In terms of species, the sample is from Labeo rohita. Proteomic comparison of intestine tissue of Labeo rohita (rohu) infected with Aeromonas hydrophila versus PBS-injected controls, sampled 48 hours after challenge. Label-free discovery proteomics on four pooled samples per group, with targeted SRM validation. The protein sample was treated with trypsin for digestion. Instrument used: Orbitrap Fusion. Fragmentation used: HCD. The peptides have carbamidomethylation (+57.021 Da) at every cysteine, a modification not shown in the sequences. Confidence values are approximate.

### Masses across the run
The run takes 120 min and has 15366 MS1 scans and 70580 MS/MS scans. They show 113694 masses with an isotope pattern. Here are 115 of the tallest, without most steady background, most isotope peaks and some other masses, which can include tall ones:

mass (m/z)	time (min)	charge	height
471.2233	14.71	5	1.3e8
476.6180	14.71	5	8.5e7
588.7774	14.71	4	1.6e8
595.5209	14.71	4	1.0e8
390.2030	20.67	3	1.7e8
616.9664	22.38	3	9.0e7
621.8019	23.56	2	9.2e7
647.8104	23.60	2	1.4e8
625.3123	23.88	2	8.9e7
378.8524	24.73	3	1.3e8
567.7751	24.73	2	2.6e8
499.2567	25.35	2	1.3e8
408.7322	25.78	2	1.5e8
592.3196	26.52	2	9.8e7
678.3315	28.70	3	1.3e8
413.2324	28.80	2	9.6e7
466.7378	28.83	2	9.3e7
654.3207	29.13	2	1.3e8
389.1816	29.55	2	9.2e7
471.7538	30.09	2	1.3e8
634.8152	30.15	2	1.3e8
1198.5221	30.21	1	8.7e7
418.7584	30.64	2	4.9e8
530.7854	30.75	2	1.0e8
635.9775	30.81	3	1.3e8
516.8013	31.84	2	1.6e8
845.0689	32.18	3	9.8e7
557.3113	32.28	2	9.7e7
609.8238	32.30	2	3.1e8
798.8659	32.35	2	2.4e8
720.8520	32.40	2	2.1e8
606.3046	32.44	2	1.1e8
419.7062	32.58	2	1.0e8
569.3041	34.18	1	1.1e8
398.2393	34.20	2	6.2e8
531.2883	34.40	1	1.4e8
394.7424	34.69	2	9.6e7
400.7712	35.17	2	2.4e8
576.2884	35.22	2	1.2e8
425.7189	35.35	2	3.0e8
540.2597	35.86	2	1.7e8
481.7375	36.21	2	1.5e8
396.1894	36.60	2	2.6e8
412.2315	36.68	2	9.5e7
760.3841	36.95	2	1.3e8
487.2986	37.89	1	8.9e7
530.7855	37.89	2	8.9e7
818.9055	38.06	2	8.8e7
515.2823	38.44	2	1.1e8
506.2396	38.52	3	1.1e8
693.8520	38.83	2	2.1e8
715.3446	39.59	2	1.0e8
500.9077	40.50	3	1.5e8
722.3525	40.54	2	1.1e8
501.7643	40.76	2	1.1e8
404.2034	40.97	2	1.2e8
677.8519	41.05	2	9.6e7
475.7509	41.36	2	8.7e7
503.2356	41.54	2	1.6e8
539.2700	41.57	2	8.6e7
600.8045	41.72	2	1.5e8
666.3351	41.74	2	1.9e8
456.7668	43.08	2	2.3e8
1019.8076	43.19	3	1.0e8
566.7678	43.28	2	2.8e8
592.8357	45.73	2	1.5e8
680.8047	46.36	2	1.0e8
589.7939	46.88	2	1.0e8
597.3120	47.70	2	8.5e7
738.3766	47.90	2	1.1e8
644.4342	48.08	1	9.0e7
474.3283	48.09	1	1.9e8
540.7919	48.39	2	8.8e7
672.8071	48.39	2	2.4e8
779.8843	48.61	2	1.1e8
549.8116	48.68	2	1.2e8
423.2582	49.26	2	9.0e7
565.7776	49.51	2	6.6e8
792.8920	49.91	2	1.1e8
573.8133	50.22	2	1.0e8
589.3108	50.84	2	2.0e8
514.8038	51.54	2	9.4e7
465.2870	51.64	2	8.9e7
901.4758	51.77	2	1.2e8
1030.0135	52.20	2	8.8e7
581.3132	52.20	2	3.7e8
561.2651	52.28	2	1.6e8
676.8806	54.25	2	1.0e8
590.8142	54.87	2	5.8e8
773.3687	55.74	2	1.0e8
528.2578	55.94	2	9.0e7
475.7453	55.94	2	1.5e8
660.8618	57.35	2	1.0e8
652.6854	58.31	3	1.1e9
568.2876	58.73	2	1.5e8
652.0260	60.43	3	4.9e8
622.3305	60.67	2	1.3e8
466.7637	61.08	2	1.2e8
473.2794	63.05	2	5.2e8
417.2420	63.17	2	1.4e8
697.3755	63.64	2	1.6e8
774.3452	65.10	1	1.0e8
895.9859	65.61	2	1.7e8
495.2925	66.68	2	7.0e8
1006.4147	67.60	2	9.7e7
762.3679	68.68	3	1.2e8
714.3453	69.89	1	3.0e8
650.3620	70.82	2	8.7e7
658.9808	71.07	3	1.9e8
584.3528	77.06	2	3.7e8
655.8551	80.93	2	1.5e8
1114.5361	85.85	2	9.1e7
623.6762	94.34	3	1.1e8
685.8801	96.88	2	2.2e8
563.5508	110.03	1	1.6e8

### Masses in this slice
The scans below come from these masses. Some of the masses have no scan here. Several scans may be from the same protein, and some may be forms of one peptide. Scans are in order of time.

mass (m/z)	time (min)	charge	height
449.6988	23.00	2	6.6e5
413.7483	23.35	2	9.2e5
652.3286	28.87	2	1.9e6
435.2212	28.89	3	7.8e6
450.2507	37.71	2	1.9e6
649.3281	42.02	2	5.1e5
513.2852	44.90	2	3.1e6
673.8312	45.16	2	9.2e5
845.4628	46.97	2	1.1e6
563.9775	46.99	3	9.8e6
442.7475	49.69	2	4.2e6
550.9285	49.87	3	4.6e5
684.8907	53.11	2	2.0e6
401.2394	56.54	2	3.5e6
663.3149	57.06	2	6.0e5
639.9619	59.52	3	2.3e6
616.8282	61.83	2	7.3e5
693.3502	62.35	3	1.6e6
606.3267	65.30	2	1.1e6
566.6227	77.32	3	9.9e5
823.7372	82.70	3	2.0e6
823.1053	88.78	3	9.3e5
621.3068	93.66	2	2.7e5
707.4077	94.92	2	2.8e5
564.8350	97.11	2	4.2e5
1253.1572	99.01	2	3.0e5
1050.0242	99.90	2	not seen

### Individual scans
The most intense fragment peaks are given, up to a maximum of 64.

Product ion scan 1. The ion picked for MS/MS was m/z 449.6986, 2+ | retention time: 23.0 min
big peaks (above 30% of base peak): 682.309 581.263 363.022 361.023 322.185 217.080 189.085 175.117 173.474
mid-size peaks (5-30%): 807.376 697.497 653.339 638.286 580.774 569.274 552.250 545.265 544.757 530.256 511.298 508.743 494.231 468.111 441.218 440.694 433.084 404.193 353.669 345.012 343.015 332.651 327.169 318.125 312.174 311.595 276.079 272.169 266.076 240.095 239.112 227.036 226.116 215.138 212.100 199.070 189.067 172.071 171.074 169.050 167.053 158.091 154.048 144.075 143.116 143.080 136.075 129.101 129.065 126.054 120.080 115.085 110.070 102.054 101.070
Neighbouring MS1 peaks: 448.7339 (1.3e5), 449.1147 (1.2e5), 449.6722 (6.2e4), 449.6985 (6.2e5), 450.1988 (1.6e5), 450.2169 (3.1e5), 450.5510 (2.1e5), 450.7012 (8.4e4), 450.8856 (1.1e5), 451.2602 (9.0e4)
Possible identities: {"SETSGDFR": 0.98}
Source protein: Annexin (ROHU_016465, A0A498NJQ3)
Ion assignments:
  682.309 y6
  322.185 y2
  189.085 a2
  217.080 b2
  581.263 y5
  175.117 y1
  494.231 y4
  102.054 E immonium
  120.080 F immonium
  332.651 y6-H2O 2+
  199.070 b2-H2O
  158.091 y1-NH3
  318.125 b3
  440.694 precursor-H2O 2+

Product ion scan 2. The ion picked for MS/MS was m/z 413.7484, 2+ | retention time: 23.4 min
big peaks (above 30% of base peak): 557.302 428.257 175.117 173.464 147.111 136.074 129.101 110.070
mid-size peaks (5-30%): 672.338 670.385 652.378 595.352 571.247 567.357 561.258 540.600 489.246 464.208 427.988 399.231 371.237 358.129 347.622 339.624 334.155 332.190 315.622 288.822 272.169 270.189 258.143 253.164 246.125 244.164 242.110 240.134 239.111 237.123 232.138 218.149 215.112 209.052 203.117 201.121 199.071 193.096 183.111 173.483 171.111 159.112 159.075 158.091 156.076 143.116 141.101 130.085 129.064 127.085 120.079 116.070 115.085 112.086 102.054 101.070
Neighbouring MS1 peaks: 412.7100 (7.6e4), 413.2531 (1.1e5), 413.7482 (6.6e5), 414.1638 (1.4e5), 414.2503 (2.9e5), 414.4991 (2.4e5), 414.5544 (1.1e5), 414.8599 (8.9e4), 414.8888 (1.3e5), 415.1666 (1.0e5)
Possible identities: none found

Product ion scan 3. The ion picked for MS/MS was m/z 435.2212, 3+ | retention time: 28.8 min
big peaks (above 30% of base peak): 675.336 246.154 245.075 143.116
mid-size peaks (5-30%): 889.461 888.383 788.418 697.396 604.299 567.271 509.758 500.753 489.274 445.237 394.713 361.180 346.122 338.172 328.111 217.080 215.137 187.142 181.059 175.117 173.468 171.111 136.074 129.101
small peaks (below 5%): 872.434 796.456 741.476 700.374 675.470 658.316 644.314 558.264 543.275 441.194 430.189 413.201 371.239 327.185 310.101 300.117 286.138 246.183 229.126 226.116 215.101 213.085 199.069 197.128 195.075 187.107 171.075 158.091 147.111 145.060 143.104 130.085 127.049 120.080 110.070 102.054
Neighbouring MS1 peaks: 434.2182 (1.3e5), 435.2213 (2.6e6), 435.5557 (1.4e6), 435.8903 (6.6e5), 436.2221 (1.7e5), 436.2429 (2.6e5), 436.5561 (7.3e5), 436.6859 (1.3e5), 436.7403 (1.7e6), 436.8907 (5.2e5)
Possible identities: {"AVDETLADKDAR": 0.99}
Source protein: Annexin (ROHU_016465, A0A498NJQ3)
Ion assignments:
  143.116 a2
  246.154 y2
  675.336 y6
  245.075 int(DE)
  604.299 y5
  217.080 int(DE-CO)
  788.418 y7
  346.122 int(DET)
  328.111 int(DET-H2O)
  889.461 y8
  489.274 y4
  171.111 b2
  187.142 int(TL-CO)
  567.271 y10 2+
  445.237 y8 2+
  175.117 y1
  509.758 y9 2+
  361.180 y3
  215.137 int(TL)
  394.713 y7 2+
  338.172 y6 2+
  500.753 y9-H2O 2+
  215.101 int(VD)
  558.264 y10-H2O 2+
  430.189 int(ADKD)
  197.128 int(TL-H2O)
  102.054 E immonium
  229.126 y2-NH3
  658.316 y6-NH3
  872.434 y8-NH3
  187.107 int(VD-CO)
  158.091 y1-NH3
  286.138 b3

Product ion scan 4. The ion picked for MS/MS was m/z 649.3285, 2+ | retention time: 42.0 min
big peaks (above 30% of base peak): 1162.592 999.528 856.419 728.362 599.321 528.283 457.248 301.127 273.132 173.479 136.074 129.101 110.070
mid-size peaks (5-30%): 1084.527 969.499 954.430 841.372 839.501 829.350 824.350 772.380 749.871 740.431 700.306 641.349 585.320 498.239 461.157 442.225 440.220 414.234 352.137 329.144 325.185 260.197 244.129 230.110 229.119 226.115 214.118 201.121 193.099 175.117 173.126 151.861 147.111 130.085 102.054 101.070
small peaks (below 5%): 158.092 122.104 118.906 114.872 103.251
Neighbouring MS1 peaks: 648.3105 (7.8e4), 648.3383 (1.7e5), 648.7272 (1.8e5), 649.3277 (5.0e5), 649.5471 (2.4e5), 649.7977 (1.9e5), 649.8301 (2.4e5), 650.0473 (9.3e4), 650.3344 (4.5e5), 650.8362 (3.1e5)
Possible identities: {"GGVDLQEAAPQGR": 0.99}
Source protein: Voltage-gated delayed rectifier potassium channel KCNH4 (ROHU_029285, A0A498LZM8)
Ion assignments:
  457.248 y4
  728.362 y7
  856.419 y8
  599.321 y6
  528.283 y5
  329.144 b4
  414.234 a5
  442.225 b5
  1084.527 y10
  969.499 y9
  102.054 E immonium
  175.117 y1
  214.118 b3
  440.220 y4-NH3
  101.070 Q immonium
  158.092 y1-NH3

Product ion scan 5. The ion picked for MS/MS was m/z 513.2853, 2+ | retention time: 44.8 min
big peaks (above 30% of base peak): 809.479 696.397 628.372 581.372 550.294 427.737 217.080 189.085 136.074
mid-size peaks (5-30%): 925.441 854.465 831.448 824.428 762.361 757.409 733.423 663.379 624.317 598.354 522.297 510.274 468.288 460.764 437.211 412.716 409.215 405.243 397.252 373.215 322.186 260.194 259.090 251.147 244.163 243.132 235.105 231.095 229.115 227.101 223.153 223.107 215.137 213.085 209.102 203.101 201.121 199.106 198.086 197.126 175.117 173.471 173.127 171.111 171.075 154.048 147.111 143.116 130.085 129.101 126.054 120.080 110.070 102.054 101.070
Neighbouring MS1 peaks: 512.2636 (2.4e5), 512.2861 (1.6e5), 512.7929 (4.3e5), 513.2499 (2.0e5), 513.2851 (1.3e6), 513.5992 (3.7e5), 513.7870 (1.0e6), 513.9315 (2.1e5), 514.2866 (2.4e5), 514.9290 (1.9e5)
Possible identities: {"SEIDLAHIK": 0.99}
Source protein: Annexin (ROHU_016465, A0A498NJQ3)
Ion assignments:
  189.085 a2
  217.080 b2
  696.397 y6
  809.479 y7
  581.372 y5
  437.211 int(DLAH)
  468.288 y4
  110.070 H immonium
  397.252 y3
  215.137 int(EI-CO)
  129.101 y1-H2O
  201.121 int(ID-CO)
  147.111 y1
  130.085 y1-NH3
  260.194 y2
  243.132 int(EI)
  251.147 int(HI)
  322.186 int(LAH)
  229.115 int(ID)
  405.243 y7 2+
  102.054 E immonium
  209.102 int(AH)
  460.764 y8-H2O 2+
  223.153 int(HI-CO)
Probably co-isolated: TELEEITVNHPTR/3 at m/z 513.60, with y1 175.117, b2 231.095, y3 373.215, y4 510.274, y5 624.317, y7 824.428

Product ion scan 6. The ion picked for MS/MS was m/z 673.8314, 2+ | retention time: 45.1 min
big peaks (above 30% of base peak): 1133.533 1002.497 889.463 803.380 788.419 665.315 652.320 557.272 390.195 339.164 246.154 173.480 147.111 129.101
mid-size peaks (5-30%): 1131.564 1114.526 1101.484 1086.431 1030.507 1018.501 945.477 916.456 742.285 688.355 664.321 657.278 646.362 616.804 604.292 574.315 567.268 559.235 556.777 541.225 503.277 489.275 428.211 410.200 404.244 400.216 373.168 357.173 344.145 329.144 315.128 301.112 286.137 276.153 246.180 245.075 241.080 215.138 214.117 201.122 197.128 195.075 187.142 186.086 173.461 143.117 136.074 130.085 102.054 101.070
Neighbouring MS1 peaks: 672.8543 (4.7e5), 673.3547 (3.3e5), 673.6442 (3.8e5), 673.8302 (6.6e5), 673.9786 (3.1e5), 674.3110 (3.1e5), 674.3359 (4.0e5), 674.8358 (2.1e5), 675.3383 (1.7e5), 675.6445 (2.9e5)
Compared with scan 3, this peptide measures about 43.01 Da heavier. Shared peaks include scan 3's y2, y4, y5, y7, y8 and y10 2+. Shifted by that mass: scan 3's b2 to 214.117, b3 to 329.144.
Possible identities: {"[Carbamyl]-AVDETLADKDAR": 0.70, "anything else": 0.30}
Source protein: Annexin (ROHU_016465, A0A498NJQ3), if the peptide is right
Ion assignments:
  246.154 y2
  1133.533 y10
  889.463 y8
  788.419 y7
  665.315 precursor-NH3 2+
  1018.501 y9
  214.117 b2
  616.804 y11 2+
  102.054 E immonium
  604.292 y5
  1101.484 b10
  567.268 y10 2+
  489.275 y4
  329.144 b3
  344.145 int(VDE)
  541.225 b5-H2O
  559.235 b5

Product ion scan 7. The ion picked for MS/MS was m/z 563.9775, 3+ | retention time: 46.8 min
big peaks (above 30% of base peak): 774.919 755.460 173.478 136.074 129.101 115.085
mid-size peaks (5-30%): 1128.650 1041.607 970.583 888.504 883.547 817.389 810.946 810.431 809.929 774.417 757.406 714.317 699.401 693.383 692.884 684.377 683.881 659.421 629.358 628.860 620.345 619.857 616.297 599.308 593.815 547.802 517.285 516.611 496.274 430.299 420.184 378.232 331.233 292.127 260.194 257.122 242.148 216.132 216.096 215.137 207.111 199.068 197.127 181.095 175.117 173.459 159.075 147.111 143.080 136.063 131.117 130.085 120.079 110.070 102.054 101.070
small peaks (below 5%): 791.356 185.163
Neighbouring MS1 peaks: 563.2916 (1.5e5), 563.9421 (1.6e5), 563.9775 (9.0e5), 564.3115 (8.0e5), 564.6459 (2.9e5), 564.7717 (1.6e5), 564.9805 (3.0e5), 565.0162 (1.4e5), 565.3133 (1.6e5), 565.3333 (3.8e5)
Possible identities: {"AAYQQSASKPLDVALK": 0.99}
Source protein: Annexin (ROHU_016465, A0A498NJQ3)
Ion assignments:
  136.074 Y immonium
  115.085 a2
  129.101 y1-H2O
  755.460 y7
  774.919 y14 2+ iso1
  684.377 y13-NH3 2+
  147.111 y1
  292.127 int(YQ)
  774.417 y14 2+
  143.080 b2
  629.358 y12 2+ iso1
  620.345 y12-NH3 2+
  260.194 y2
  628.860 y12 2+
  970.583 y9
  619.857 y12-H2O 2+
  430.299 y4
  1128.650 y11
  130.085 y1-NH3
  693.383 y13 2+ iso1
  810.431 y15 2+ iso1
  101.070 Q immonium
  216.132 int(SK)
  692.884 y13 2+
  809.929 y15 2+
  216.096 int(QS)
  331.233 y3
  516.611 y14 3+
  683.881 y13-H2O 2+
  420.184 int(YQQ)
  378.232 y7 2+
  159.075 int(SA)
  883.547 y8
  496.274 int(PLDVA)
  257.122 int(QQ)

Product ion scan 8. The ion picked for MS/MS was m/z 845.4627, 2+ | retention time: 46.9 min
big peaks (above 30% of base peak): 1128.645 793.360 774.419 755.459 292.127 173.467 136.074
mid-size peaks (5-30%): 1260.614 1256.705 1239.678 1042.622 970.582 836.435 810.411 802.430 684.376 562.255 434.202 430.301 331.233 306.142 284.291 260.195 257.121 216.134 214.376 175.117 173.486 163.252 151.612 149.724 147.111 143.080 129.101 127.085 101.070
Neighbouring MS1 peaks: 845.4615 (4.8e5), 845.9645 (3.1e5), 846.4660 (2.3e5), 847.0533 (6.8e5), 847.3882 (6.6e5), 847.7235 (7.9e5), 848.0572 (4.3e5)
The same neutral mass as scan 7, at another charge and at about the same time. The peaks in common include scan 7's y1, y2, y3, y4, y7, y9, y11 and y14 2+.
Possible identities: {"AAYQQSASKPLDVALK": 0.99}
Source protein: Annexin (ROHU_016465, A0A498NJQ3)
Ion assignments:
  136.074 Y immonium
  755.459 y7
  1128.645 y11
  774.419 y14 2+
  292.127 int(YQ)
  147.111 y1
  1239.678 y12-NH3
  1256.705 y12
  430.301 y4
  129.101 y1-H2O
  434.202 b4
  970.582 y9
  836.435 precursor-H2O 2+
  684.376 y13-NH3 2+
  1260.614 b12
  216.134 int(SK)
  260.195 y2
  331.233 y3
  306.142 b3
  257.121 int(QQ)
  562.255 b5
  143.080 b2
  101.070 Q immonium

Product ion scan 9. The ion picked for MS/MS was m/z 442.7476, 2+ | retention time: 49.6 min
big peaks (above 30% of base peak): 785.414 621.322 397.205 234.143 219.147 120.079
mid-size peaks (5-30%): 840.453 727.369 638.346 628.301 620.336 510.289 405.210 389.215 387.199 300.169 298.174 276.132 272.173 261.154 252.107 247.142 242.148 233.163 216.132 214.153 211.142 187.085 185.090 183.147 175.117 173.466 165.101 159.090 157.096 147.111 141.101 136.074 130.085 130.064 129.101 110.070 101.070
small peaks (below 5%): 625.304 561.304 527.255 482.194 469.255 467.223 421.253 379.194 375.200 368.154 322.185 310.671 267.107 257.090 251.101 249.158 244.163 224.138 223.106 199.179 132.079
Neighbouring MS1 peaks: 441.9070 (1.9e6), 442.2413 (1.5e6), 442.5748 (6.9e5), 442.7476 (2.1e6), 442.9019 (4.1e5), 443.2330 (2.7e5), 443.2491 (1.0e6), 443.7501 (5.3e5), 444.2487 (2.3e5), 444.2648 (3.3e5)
Possible identities: {"VFQLYSK": 0.99}
Source protein: Annexin (ROHU_016465, A0A498NJQ3)
Ion assignments:
  120.079 F immonium
  219.147 a2
  785.414 y6
  397.205 y3
  621.322 y5-NH3
  234.143 y2
  136.074 Y immonium
  276.132 int(FQ)
  638.346 y5
  510.289 y4
  129.101 y1-H2O
  147.111 y1
  620.336 y5-H2O
  389.215 int(FQL)
  242.148 int(QL)
  247.142 b2
  216.132 y2-H2O
  214.153 int(QL-CO)
  405.210 int(QLY)
  130.085 y1-NH3
  101.070 Q immonium
  375.200 b3
  223.106 int(YS-CO)
  251.101 int(YS)
  310.671 y5-H2O 2+
  379.194 y3-H2O
Probably co-isolated: LWSPIVTEHNK/3 at m/z 441.91, with y2 261.154, b2 300.169, b3 387.199, y4 527.255, y5 628.301, y6 727.369, y7 840.453

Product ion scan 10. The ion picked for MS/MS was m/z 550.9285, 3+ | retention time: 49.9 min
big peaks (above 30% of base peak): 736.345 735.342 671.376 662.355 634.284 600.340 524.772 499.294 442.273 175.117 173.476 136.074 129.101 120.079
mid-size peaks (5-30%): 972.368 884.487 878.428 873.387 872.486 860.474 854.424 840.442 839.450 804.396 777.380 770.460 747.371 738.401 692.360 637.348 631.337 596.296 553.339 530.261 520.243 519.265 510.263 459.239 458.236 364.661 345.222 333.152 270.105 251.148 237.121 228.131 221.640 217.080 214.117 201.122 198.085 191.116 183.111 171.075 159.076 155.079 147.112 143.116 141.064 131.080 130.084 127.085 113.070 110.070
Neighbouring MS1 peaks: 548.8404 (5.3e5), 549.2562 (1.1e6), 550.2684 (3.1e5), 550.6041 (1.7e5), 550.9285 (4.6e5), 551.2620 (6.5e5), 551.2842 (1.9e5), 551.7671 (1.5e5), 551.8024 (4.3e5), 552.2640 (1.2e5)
Possible identities: {"QVCHTFTDYGPGLR": 0.99}
Source protein: F-box only 2-like protein (ROHU_006486, A0A498MNL5)
Ion assignments:
  136.074 Y immonium
  120.079 F immonium
  499.294 y5
  442.273 y4
  175.117 y1
  662.355 y6
  777.380 y7
  110.070 H immonium
  221.640 y4 2+
  878.428 y8
  228.131 b2
  345.222 y3

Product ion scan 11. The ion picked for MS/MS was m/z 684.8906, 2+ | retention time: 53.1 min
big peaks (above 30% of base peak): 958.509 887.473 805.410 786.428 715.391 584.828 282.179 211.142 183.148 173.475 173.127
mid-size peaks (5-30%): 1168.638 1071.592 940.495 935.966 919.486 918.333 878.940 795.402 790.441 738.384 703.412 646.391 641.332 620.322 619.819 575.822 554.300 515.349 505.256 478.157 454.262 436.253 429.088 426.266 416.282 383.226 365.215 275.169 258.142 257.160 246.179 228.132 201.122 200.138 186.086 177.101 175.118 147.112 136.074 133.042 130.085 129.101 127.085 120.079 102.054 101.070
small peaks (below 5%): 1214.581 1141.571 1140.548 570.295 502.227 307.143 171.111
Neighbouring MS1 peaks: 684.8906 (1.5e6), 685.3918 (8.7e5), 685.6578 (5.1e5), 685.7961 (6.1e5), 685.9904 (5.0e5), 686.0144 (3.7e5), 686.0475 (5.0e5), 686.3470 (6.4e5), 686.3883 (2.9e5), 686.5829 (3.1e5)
Possible identities: {"TVPLATAPITEQK": 0.99}
Source protein: Coatomer subunit gamma (ROHU_036982, A0A498M9V6)
Ion assignments:
  958.509 y9
  173.127 a2
  183.148 int(PL-CO)
  715.391 y6
  584.828 y11 2+
  211.142 int(PL)
  887.473 y8
  282.179 int(PLA)
  786.428 y7
  1168.638 y11
  201.122 b2
  1071.592 y10
  505.256 y4
  383.226 int(PLAT)
  575.822 y11-H2O 2+
  147.112 y1
  129.101 y1-H2O
  940.495 y9-H2O
  454.262 int(PLATA)
  257.160 y2-H2O
  275.169 y2
  101.070 Q immonium
  102.054 E immonium
  258.142 y2-NH3
  130.085 y1-NH3

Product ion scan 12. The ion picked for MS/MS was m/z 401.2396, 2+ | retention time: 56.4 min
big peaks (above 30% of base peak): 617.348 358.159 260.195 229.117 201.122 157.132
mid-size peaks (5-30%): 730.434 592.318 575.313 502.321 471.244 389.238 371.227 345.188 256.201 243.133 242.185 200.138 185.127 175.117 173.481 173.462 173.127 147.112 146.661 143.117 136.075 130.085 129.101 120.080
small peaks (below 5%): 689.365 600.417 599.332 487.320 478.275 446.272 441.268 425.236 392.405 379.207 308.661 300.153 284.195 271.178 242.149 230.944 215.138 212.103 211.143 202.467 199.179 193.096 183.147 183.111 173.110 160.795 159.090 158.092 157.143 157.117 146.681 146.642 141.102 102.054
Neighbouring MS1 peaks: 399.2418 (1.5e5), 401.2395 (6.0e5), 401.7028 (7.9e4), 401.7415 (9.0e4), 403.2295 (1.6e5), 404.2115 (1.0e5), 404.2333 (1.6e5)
Possible identities: {"ALDLELK": 0.99}
Source protein: Annexin (ROHU_016465, A0A498NJQ3)
Ion assignments:
  157.132 a2
  617.348 y5
  260.195 y2
  358.159 int(DLE)
  229.117 int(LD)
  201.122 int(LD-CO)
  147.112 y1
  129.101 y1-H2O
  502.321 y4
  185.127 b2
  130.085 y1-NH3
  371.227 y3-H2O
  389.238 y3
  730.434 y6
  243.133 int(LE)
  471.244 int(LDLE)
  242.185 y2-H2O
  300.153 b3
  215.138 int(LE-CO)
  102.054 E immonium
  599.332 y5-H2O

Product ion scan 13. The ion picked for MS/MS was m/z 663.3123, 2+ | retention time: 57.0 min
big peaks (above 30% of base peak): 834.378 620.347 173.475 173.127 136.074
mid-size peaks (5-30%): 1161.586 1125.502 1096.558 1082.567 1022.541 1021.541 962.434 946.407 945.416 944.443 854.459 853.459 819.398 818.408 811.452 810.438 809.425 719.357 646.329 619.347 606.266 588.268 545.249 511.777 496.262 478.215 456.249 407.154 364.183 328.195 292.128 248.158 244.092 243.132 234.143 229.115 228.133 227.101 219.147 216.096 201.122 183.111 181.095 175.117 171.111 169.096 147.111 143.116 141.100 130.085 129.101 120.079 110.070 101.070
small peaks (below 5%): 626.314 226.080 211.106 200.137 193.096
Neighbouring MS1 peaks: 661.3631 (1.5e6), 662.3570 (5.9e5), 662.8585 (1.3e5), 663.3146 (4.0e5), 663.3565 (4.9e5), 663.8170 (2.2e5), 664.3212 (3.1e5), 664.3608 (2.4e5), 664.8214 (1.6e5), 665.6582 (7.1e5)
Possible identities: {"SLYQDIQDDTK": 0.99}
Source protein: Annexin (ROHU_016465, A0A498NJQ3)
Ion assignments:
  136.074 Y immonium
  173.127 a2
  834.378 y7
  1125.502 y9
  201.122 b2
  129.101 y1-H2O
  962.434 y8
  292.128 int(YQ)
  147.111 y1
  945.416 b8-H2O
  606.266 y5
  248.158 y2
  719.357 y6
  946.407 b8-NH3
  478.215 y4
  244.092 int(QD)
  130.085 y1-NH3
  407.154 int(YQD)
  216.096 int(QD-CO)
  364.183 b3
  183.111 b2-H2O
  101.070 Q immonium
  229.115 int(DI)

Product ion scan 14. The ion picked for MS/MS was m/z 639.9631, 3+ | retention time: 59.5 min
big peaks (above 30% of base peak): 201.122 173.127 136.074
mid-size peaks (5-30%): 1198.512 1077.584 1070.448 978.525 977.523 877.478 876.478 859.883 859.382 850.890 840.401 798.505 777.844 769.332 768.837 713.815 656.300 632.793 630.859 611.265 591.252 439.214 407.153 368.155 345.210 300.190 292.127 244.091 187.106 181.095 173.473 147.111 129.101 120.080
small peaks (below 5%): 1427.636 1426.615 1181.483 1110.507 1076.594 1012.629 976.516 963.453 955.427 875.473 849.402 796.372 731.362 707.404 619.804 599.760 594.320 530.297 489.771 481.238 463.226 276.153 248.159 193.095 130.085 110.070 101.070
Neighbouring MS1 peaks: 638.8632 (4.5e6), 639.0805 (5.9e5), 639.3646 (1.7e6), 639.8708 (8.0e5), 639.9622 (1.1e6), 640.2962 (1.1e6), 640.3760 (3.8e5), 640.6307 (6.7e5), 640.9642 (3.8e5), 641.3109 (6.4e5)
Against scan 13, this peptide measures about 592.26 Da heavier. Recurring here: scan 13's b2 and y1. Shifted by that mass: scan 13's y2 to 840.401 (y7 here), y5 to 1198.512 (y10 here), y7 to 1426.615 (y12 here).
Possible identities: {"SLYQDIQDDTKGDYEK": 0.99}
Source protein: Annexin (ROHU_016465, A0A498NJQ3)
Ion assignments:
  173.127 a2
  201.122 b2
  136.074 Y immonium
  769.332 y13-NH3 2+
  859.883 y14 2+ iso1
  713.815 y12 2+
  859.382 y14 2+
  129.101 y1-H2O
  147.111 y1
  407.153 int(YQD)
  292.127 int(YQ)
  777.844 y13 2+
  1070.448 y9
  1198.512 y10
  656.300 y11 2+
  611.265 y5
  840.401 y7
  591.252 y10-NH3 2+
  439.214 y3
  244.091 int(QD)
  768.837 y13-H2O 2+
  130.085 y1-NH3
  599.760 y10 2+
  276.153 y2
  955.427 y8
  1181.483 y10-NH3
  101.070 Q immonium
  1426.615 y12

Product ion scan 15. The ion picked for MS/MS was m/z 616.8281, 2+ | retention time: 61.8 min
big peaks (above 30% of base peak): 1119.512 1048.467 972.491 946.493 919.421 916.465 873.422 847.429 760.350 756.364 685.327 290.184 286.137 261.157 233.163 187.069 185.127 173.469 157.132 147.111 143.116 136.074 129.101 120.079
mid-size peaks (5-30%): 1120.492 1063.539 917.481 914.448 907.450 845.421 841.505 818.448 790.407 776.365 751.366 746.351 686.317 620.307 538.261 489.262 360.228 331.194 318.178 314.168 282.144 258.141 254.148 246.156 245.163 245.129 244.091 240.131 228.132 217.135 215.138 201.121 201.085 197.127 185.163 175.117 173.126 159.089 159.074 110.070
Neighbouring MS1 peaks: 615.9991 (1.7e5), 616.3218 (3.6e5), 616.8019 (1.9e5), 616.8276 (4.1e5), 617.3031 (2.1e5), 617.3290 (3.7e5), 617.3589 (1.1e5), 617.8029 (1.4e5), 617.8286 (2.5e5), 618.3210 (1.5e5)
Possible identities: {"DAVVGAVMGGVEK as its M+1 isotope": 0.85, "anything else": 0.15}
Source protein: palmitoyl-protein hydrolase (ROHU_014876, A0A498NRZ8)
Ion assignments:
  847.429 y9
  286.137 b3
  946.493 y10
  187.069 b2
  129.101 y1-H2O
  147.111 y1
  159.074 a2
  620.307 y6
  489.262 y5
  258.141 a3
  790.407 y8
Probably co-isolated: IAEYAFEYAR/2 at m/z 616.80, with y1 175.117, b2 185.127, y2 246.156, b3 314.168, y5 685.327, y6 756.364, y7 919.421, y8 1048.467

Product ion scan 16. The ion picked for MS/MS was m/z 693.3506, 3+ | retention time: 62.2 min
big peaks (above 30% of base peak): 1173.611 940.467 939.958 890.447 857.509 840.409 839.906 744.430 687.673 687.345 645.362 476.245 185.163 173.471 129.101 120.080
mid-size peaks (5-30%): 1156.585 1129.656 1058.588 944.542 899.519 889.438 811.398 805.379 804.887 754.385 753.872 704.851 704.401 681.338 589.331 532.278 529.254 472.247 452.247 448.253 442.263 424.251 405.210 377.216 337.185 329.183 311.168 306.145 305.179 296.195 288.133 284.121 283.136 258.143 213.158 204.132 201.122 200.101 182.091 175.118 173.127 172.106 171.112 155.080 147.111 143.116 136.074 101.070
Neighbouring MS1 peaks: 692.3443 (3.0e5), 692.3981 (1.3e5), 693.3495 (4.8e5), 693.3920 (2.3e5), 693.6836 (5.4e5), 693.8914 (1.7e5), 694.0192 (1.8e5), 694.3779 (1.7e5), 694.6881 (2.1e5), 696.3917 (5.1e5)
Possible identities: {"QATVGDVNTARPGMLDFTGK": 0.90}
Source protein: Acyl-CoA-binding protein (ROHU_032498, A0A498LFM5)
Ion assignments:
  840.409 y16 2+ iso1
  839.906 y16 2+
  687.673 precursor-NH3 3+
  940.467 y18 2+ iso1
  687.345 precursor-H2O 3+
  129.101 y1-H2O
  120.080 F immonium
  939.958 y18 2+
  889.438 y17 2+
  172.106 a2
  200.101 b2
  204.132 y2
  452.247 y4
  147.111 y1
  182.091 b2-H2O
  305.179 y3
  805.379 b16-NH3 2+
  811.398 y7
  283.136 b3-H2O
  258.143 int(TVG)
  804.887 b16-H2O 2+
  101.070 a1
  284.121 b3-NH3

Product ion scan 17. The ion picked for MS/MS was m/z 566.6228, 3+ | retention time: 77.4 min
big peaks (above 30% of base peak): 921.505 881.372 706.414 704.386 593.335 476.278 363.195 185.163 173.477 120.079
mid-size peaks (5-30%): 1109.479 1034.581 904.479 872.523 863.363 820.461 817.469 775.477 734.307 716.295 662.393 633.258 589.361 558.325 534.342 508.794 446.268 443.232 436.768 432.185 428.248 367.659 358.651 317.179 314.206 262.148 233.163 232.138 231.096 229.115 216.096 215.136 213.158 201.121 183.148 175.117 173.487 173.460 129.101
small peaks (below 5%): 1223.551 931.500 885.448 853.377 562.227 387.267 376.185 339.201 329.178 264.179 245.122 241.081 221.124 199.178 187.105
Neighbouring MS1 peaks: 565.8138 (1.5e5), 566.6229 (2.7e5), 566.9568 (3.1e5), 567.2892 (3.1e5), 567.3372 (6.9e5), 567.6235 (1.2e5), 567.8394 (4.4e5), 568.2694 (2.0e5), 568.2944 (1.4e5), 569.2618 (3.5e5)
Possible identities: {"KGTDCATFIDILTSR": 0.99}
Source protein: Annexin (ROHU_016465, A0A498NJQ3)
Ion assignments:
  704.386 y6
  120.079 F immonium
  476.278 y4
  881.372 b8
  363.195 y3
  716.295 b7-H2O
  589.361 y5
  1109.479 b10
  734.307 b7
  817.469 y7
  201.121 int(ID-CO)
  175.117 y1
  229.115 int(ID)
  358.651 b7-H2O 2+
  633.258 b6
  262.148 y2
  863.363 b8-H2O
  215.136 int(LT)
  432.185 b8-H2O 2+
  367.659 b7 2+
  853.377 a8
  562.227 b5
  376.185 int(FID)
  245.122 y2-NH3
Probably co-isolated: VLTNIFTIGR/2 at m/z 567.34, with b2 213.158, y2 232.138, b3 314.206, b4 428.248, y4 446.268, y5 593.335, y6 706.414, y7 820.461, y8 921.505

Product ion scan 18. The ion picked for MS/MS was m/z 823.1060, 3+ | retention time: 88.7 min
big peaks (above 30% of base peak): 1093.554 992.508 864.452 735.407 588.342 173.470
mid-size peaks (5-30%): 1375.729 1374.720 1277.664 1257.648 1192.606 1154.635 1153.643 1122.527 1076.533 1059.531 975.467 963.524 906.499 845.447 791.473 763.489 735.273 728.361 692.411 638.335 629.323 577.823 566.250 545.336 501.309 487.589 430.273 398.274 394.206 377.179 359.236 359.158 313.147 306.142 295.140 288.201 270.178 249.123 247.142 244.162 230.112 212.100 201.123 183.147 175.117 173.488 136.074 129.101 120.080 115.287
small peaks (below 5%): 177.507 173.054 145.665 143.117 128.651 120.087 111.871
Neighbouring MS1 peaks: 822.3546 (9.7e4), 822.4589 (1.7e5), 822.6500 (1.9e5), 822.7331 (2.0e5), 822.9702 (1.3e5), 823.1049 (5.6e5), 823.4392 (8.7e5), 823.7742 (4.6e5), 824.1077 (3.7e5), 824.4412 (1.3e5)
Possible identities: no confident match

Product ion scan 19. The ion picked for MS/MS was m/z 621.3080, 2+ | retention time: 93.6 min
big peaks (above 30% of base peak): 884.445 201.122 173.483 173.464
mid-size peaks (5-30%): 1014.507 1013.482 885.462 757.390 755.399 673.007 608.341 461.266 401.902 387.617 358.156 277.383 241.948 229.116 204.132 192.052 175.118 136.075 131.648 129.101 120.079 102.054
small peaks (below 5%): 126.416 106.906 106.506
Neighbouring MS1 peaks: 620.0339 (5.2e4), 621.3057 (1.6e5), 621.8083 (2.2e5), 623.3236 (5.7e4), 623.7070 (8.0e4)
Possible identities: {"DLEEFFSAVGK": 0.99}
Source protein: RNA-binding 39-like isoform X1 (ROHU_013963, A0A498P1G7)
Ion assignments:
  201.122 a2
  884.445 y8
  229.116 b2
  120.079 F immonium
  204.132 y2
  755.399 y7
  608.341 y6
  1013.482 y9
  461.266 y5
  358.156 b3
  102.054 E immonium
  129.101 y1-H2O

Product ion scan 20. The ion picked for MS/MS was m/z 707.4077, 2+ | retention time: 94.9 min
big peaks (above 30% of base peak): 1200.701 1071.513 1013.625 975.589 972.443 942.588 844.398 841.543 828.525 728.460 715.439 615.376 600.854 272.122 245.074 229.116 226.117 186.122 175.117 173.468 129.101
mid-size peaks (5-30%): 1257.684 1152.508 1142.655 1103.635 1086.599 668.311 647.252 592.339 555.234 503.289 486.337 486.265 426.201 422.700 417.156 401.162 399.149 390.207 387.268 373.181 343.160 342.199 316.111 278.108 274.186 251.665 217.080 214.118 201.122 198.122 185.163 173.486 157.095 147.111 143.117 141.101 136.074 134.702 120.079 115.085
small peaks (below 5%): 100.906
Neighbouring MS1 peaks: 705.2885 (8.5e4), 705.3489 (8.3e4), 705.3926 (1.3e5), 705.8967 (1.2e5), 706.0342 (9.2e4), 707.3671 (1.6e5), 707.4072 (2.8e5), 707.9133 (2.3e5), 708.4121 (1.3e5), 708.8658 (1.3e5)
Possible identities: {"GVDEATIIEVLVR": 0.90}
Source protein: Annexin (ROHU_016465, A0A498NJQ3)
Ion assignments:
  942.588 y8
  728.460 y6
  841.543 y7
  129.101 a2
  1013.625 y9
  615.376 y5
  272.122 b3
  175.117 y1
  342.199 int(IEV)
  1257.684 y11
  157.095 b2
  486.337 y4
  316.111 int(DEA)
  555.234 b6-H2O
  387.268 y3
  401.162 b4
  274.186 y2
  417.156 int(DEAT)

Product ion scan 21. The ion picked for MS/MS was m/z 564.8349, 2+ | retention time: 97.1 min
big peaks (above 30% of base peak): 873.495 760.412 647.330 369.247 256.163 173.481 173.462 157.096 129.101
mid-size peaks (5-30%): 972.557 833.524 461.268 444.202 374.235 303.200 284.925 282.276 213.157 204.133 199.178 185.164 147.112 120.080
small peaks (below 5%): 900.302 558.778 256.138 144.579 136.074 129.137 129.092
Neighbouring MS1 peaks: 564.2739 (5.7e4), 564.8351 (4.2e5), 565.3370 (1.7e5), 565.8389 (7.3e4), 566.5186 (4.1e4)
Possible identities: {"[Carbamyl]-LVLLGESAVGK": 0.90}
Source protein: Voltage-gated delayed rectifier potassium channel KCNH4 (ROHU_029285, A0A498LZM8)
Ion assignments:
  256.163 b2
  647.330 y7
  157.096 b1
  760.412 y8
  369.247 b3
  129.101 a1
  873.495 y9
  204.133 y2
  303.200 y3
  972.557 y10
  185.164 int(VL-CO)
  461.268 y5
  374.235 y4
  213.157 int(VL)
  147.112 y1

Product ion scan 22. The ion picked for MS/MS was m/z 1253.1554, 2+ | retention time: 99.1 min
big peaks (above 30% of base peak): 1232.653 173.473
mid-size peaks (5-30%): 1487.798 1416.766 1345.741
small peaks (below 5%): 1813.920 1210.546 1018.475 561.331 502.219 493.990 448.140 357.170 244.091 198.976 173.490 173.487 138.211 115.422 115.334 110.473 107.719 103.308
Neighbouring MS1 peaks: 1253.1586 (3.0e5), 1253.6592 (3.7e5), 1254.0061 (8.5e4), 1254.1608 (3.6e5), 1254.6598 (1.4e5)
Possible identities: {"QDIYQEQLAAIPEFQGLGPLFK": 0.90}
Source protein: Coatomer subunit gamma (ROHU_036982, A0A498M9V6)
Ion assignments:
  1232.653 y11
  1487.798 y14
  1345.741 y12
  1416.766 y13
  561.331 y5
  1018.475 b8
  357.170 b3
  244.091 b2
  502.219 b4-H2O

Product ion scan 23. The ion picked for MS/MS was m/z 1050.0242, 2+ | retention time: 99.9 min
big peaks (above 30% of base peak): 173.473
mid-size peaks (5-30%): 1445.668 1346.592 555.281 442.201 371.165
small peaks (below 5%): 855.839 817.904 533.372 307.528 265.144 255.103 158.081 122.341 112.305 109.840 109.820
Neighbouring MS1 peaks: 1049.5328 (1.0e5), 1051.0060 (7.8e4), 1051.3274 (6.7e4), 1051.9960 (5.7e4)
Possible identities: {"[Carbamyl]-GAQAAIVVYDITNTDTFTR": 0.35, "anything else": 0.65}
Source protein: Voltage-gated delayed rectifier potassium channel KCNH4 (ROHU_029285, A0A498LZM8), if the peptide is right
Ion assignments:
  442.201 b5
  371.165 b4
  555.281 b6
  1445.668 y12

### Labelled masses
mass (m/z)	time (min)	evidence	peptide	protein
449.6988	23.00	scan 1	SETSGDFR	Annexin (A0A498NJQ3)
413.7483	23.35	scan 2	unlabelled	-
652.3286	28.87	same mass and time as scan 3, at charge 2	AVDETLADKDAR	Annexin (A0A498NJQ3)
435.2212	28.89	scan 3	AVDETLADKDAR	Annexin (A0A498NJQ3)
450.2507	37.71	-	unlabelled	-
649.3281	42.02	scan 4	GGVDLQEAAPQGR	Voltage-gated delayed rectifier potassium channel KCNH4 (A0A498LZM8)
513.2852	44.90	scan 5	SEIDLAHIK	Annexin (A0A498NJQ3)
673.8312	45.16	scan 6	[Carbamyl]-AVDETLADKDAR (uncertain)	Annexin (A0A498NJQ3), if the peptide is right
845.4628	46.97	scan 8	AAYQQSASKPLDVALK	Annexin (A0A498NJQ3)
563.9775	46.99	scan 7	AAYQQSASKPLDVALK	Annexin (A0A498NJQ3)
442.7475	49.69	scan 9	VFQLYSK	Annexin (A0A498NJQ3)
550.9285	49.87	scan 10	QVCHTFTDYGPGLR	F-box only 2-like protein (A0A498MNL5)
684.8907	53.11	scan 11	TVPLATAPITEQK	Coatomer subunit gamma (A0A498M9V6)
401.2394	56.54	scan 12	ALDLELK	Annexin (A0A498NJQ3)
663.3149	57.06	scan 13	SLYQDIQDDTK	Annexin (A0A498NJQ3)
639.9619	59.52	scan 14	SLYQDIQDDTKGDYEK	Annexin (A0A498NJQ3)
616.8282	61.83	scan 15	DAVVGAVMGGVEK as its M+1 isotope	palmitoyl-protein hydrolase (A0A498NRZ8)
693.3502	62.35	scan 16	QATVGDVNTARPGMLDFTGK	Acyl-CoA-binding protein (A0A498LFM5)
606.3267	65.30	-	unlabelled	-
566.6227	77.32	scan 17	KGTDCATFIDILTSR	Annexin (A0A498NJQ3)
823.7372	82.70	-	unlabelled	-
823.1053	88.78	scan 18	unlabelled	-
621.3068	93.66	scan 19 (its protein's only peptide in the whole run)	DLEEFFSAVGK	RNA-binding 39-like isoform X1 (A0A498P1G7) (rests on one peptide)
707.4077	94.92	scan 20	GVDEATIIEVLVR	Annexin (A0A498NJQ3)
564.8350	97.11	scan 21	[Carbamyl]-LVLLGESAVGK	Voltage-gated delayed rectifier potassium channel KCNH4 (A0A498LZM8)
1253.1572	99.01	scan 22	QDIYQEQLAAIPEFQGLGPLFK	Coatomer subunit gamma (A0A498M9V6)
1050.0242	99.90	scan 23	[Carbamyl]-GAQAAIVVYDITNTDTFTR (only a guess)	Voltage-gated delayed rectifier potassium channel KCNH4 (A0A498LZM8), if the peptide is right

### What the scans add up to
- Scans 1, 3, 5, 7, 8, 9, 12, 13, 14, 17 and 20: 10 peptides of Annexin (ROHU_016465, A0A498NJQ3). These scans cover residues 54-66, 77-92, 165-172, 188-199, 209-223, 231-237, 246-252, 301-309 and 319-334 of its 342 residues. Scan 6 may belong here too.
- Scans 4 and 21: 2 peptides of Voltage-gated delayed rectifier potassium channel KCNH4 (ROHU_029285, A0A498LZM8). These scans cover residues 822-832 and 997-1009 of its 1018 residues. Scan 23 may belong here too.
- Scans 11 and 22: 2 peptides of Coatomer subunit gamma (ROHU_036982, A0A498M9V6). These scans cover residues 592-604 and 624-645 of its 887 residues.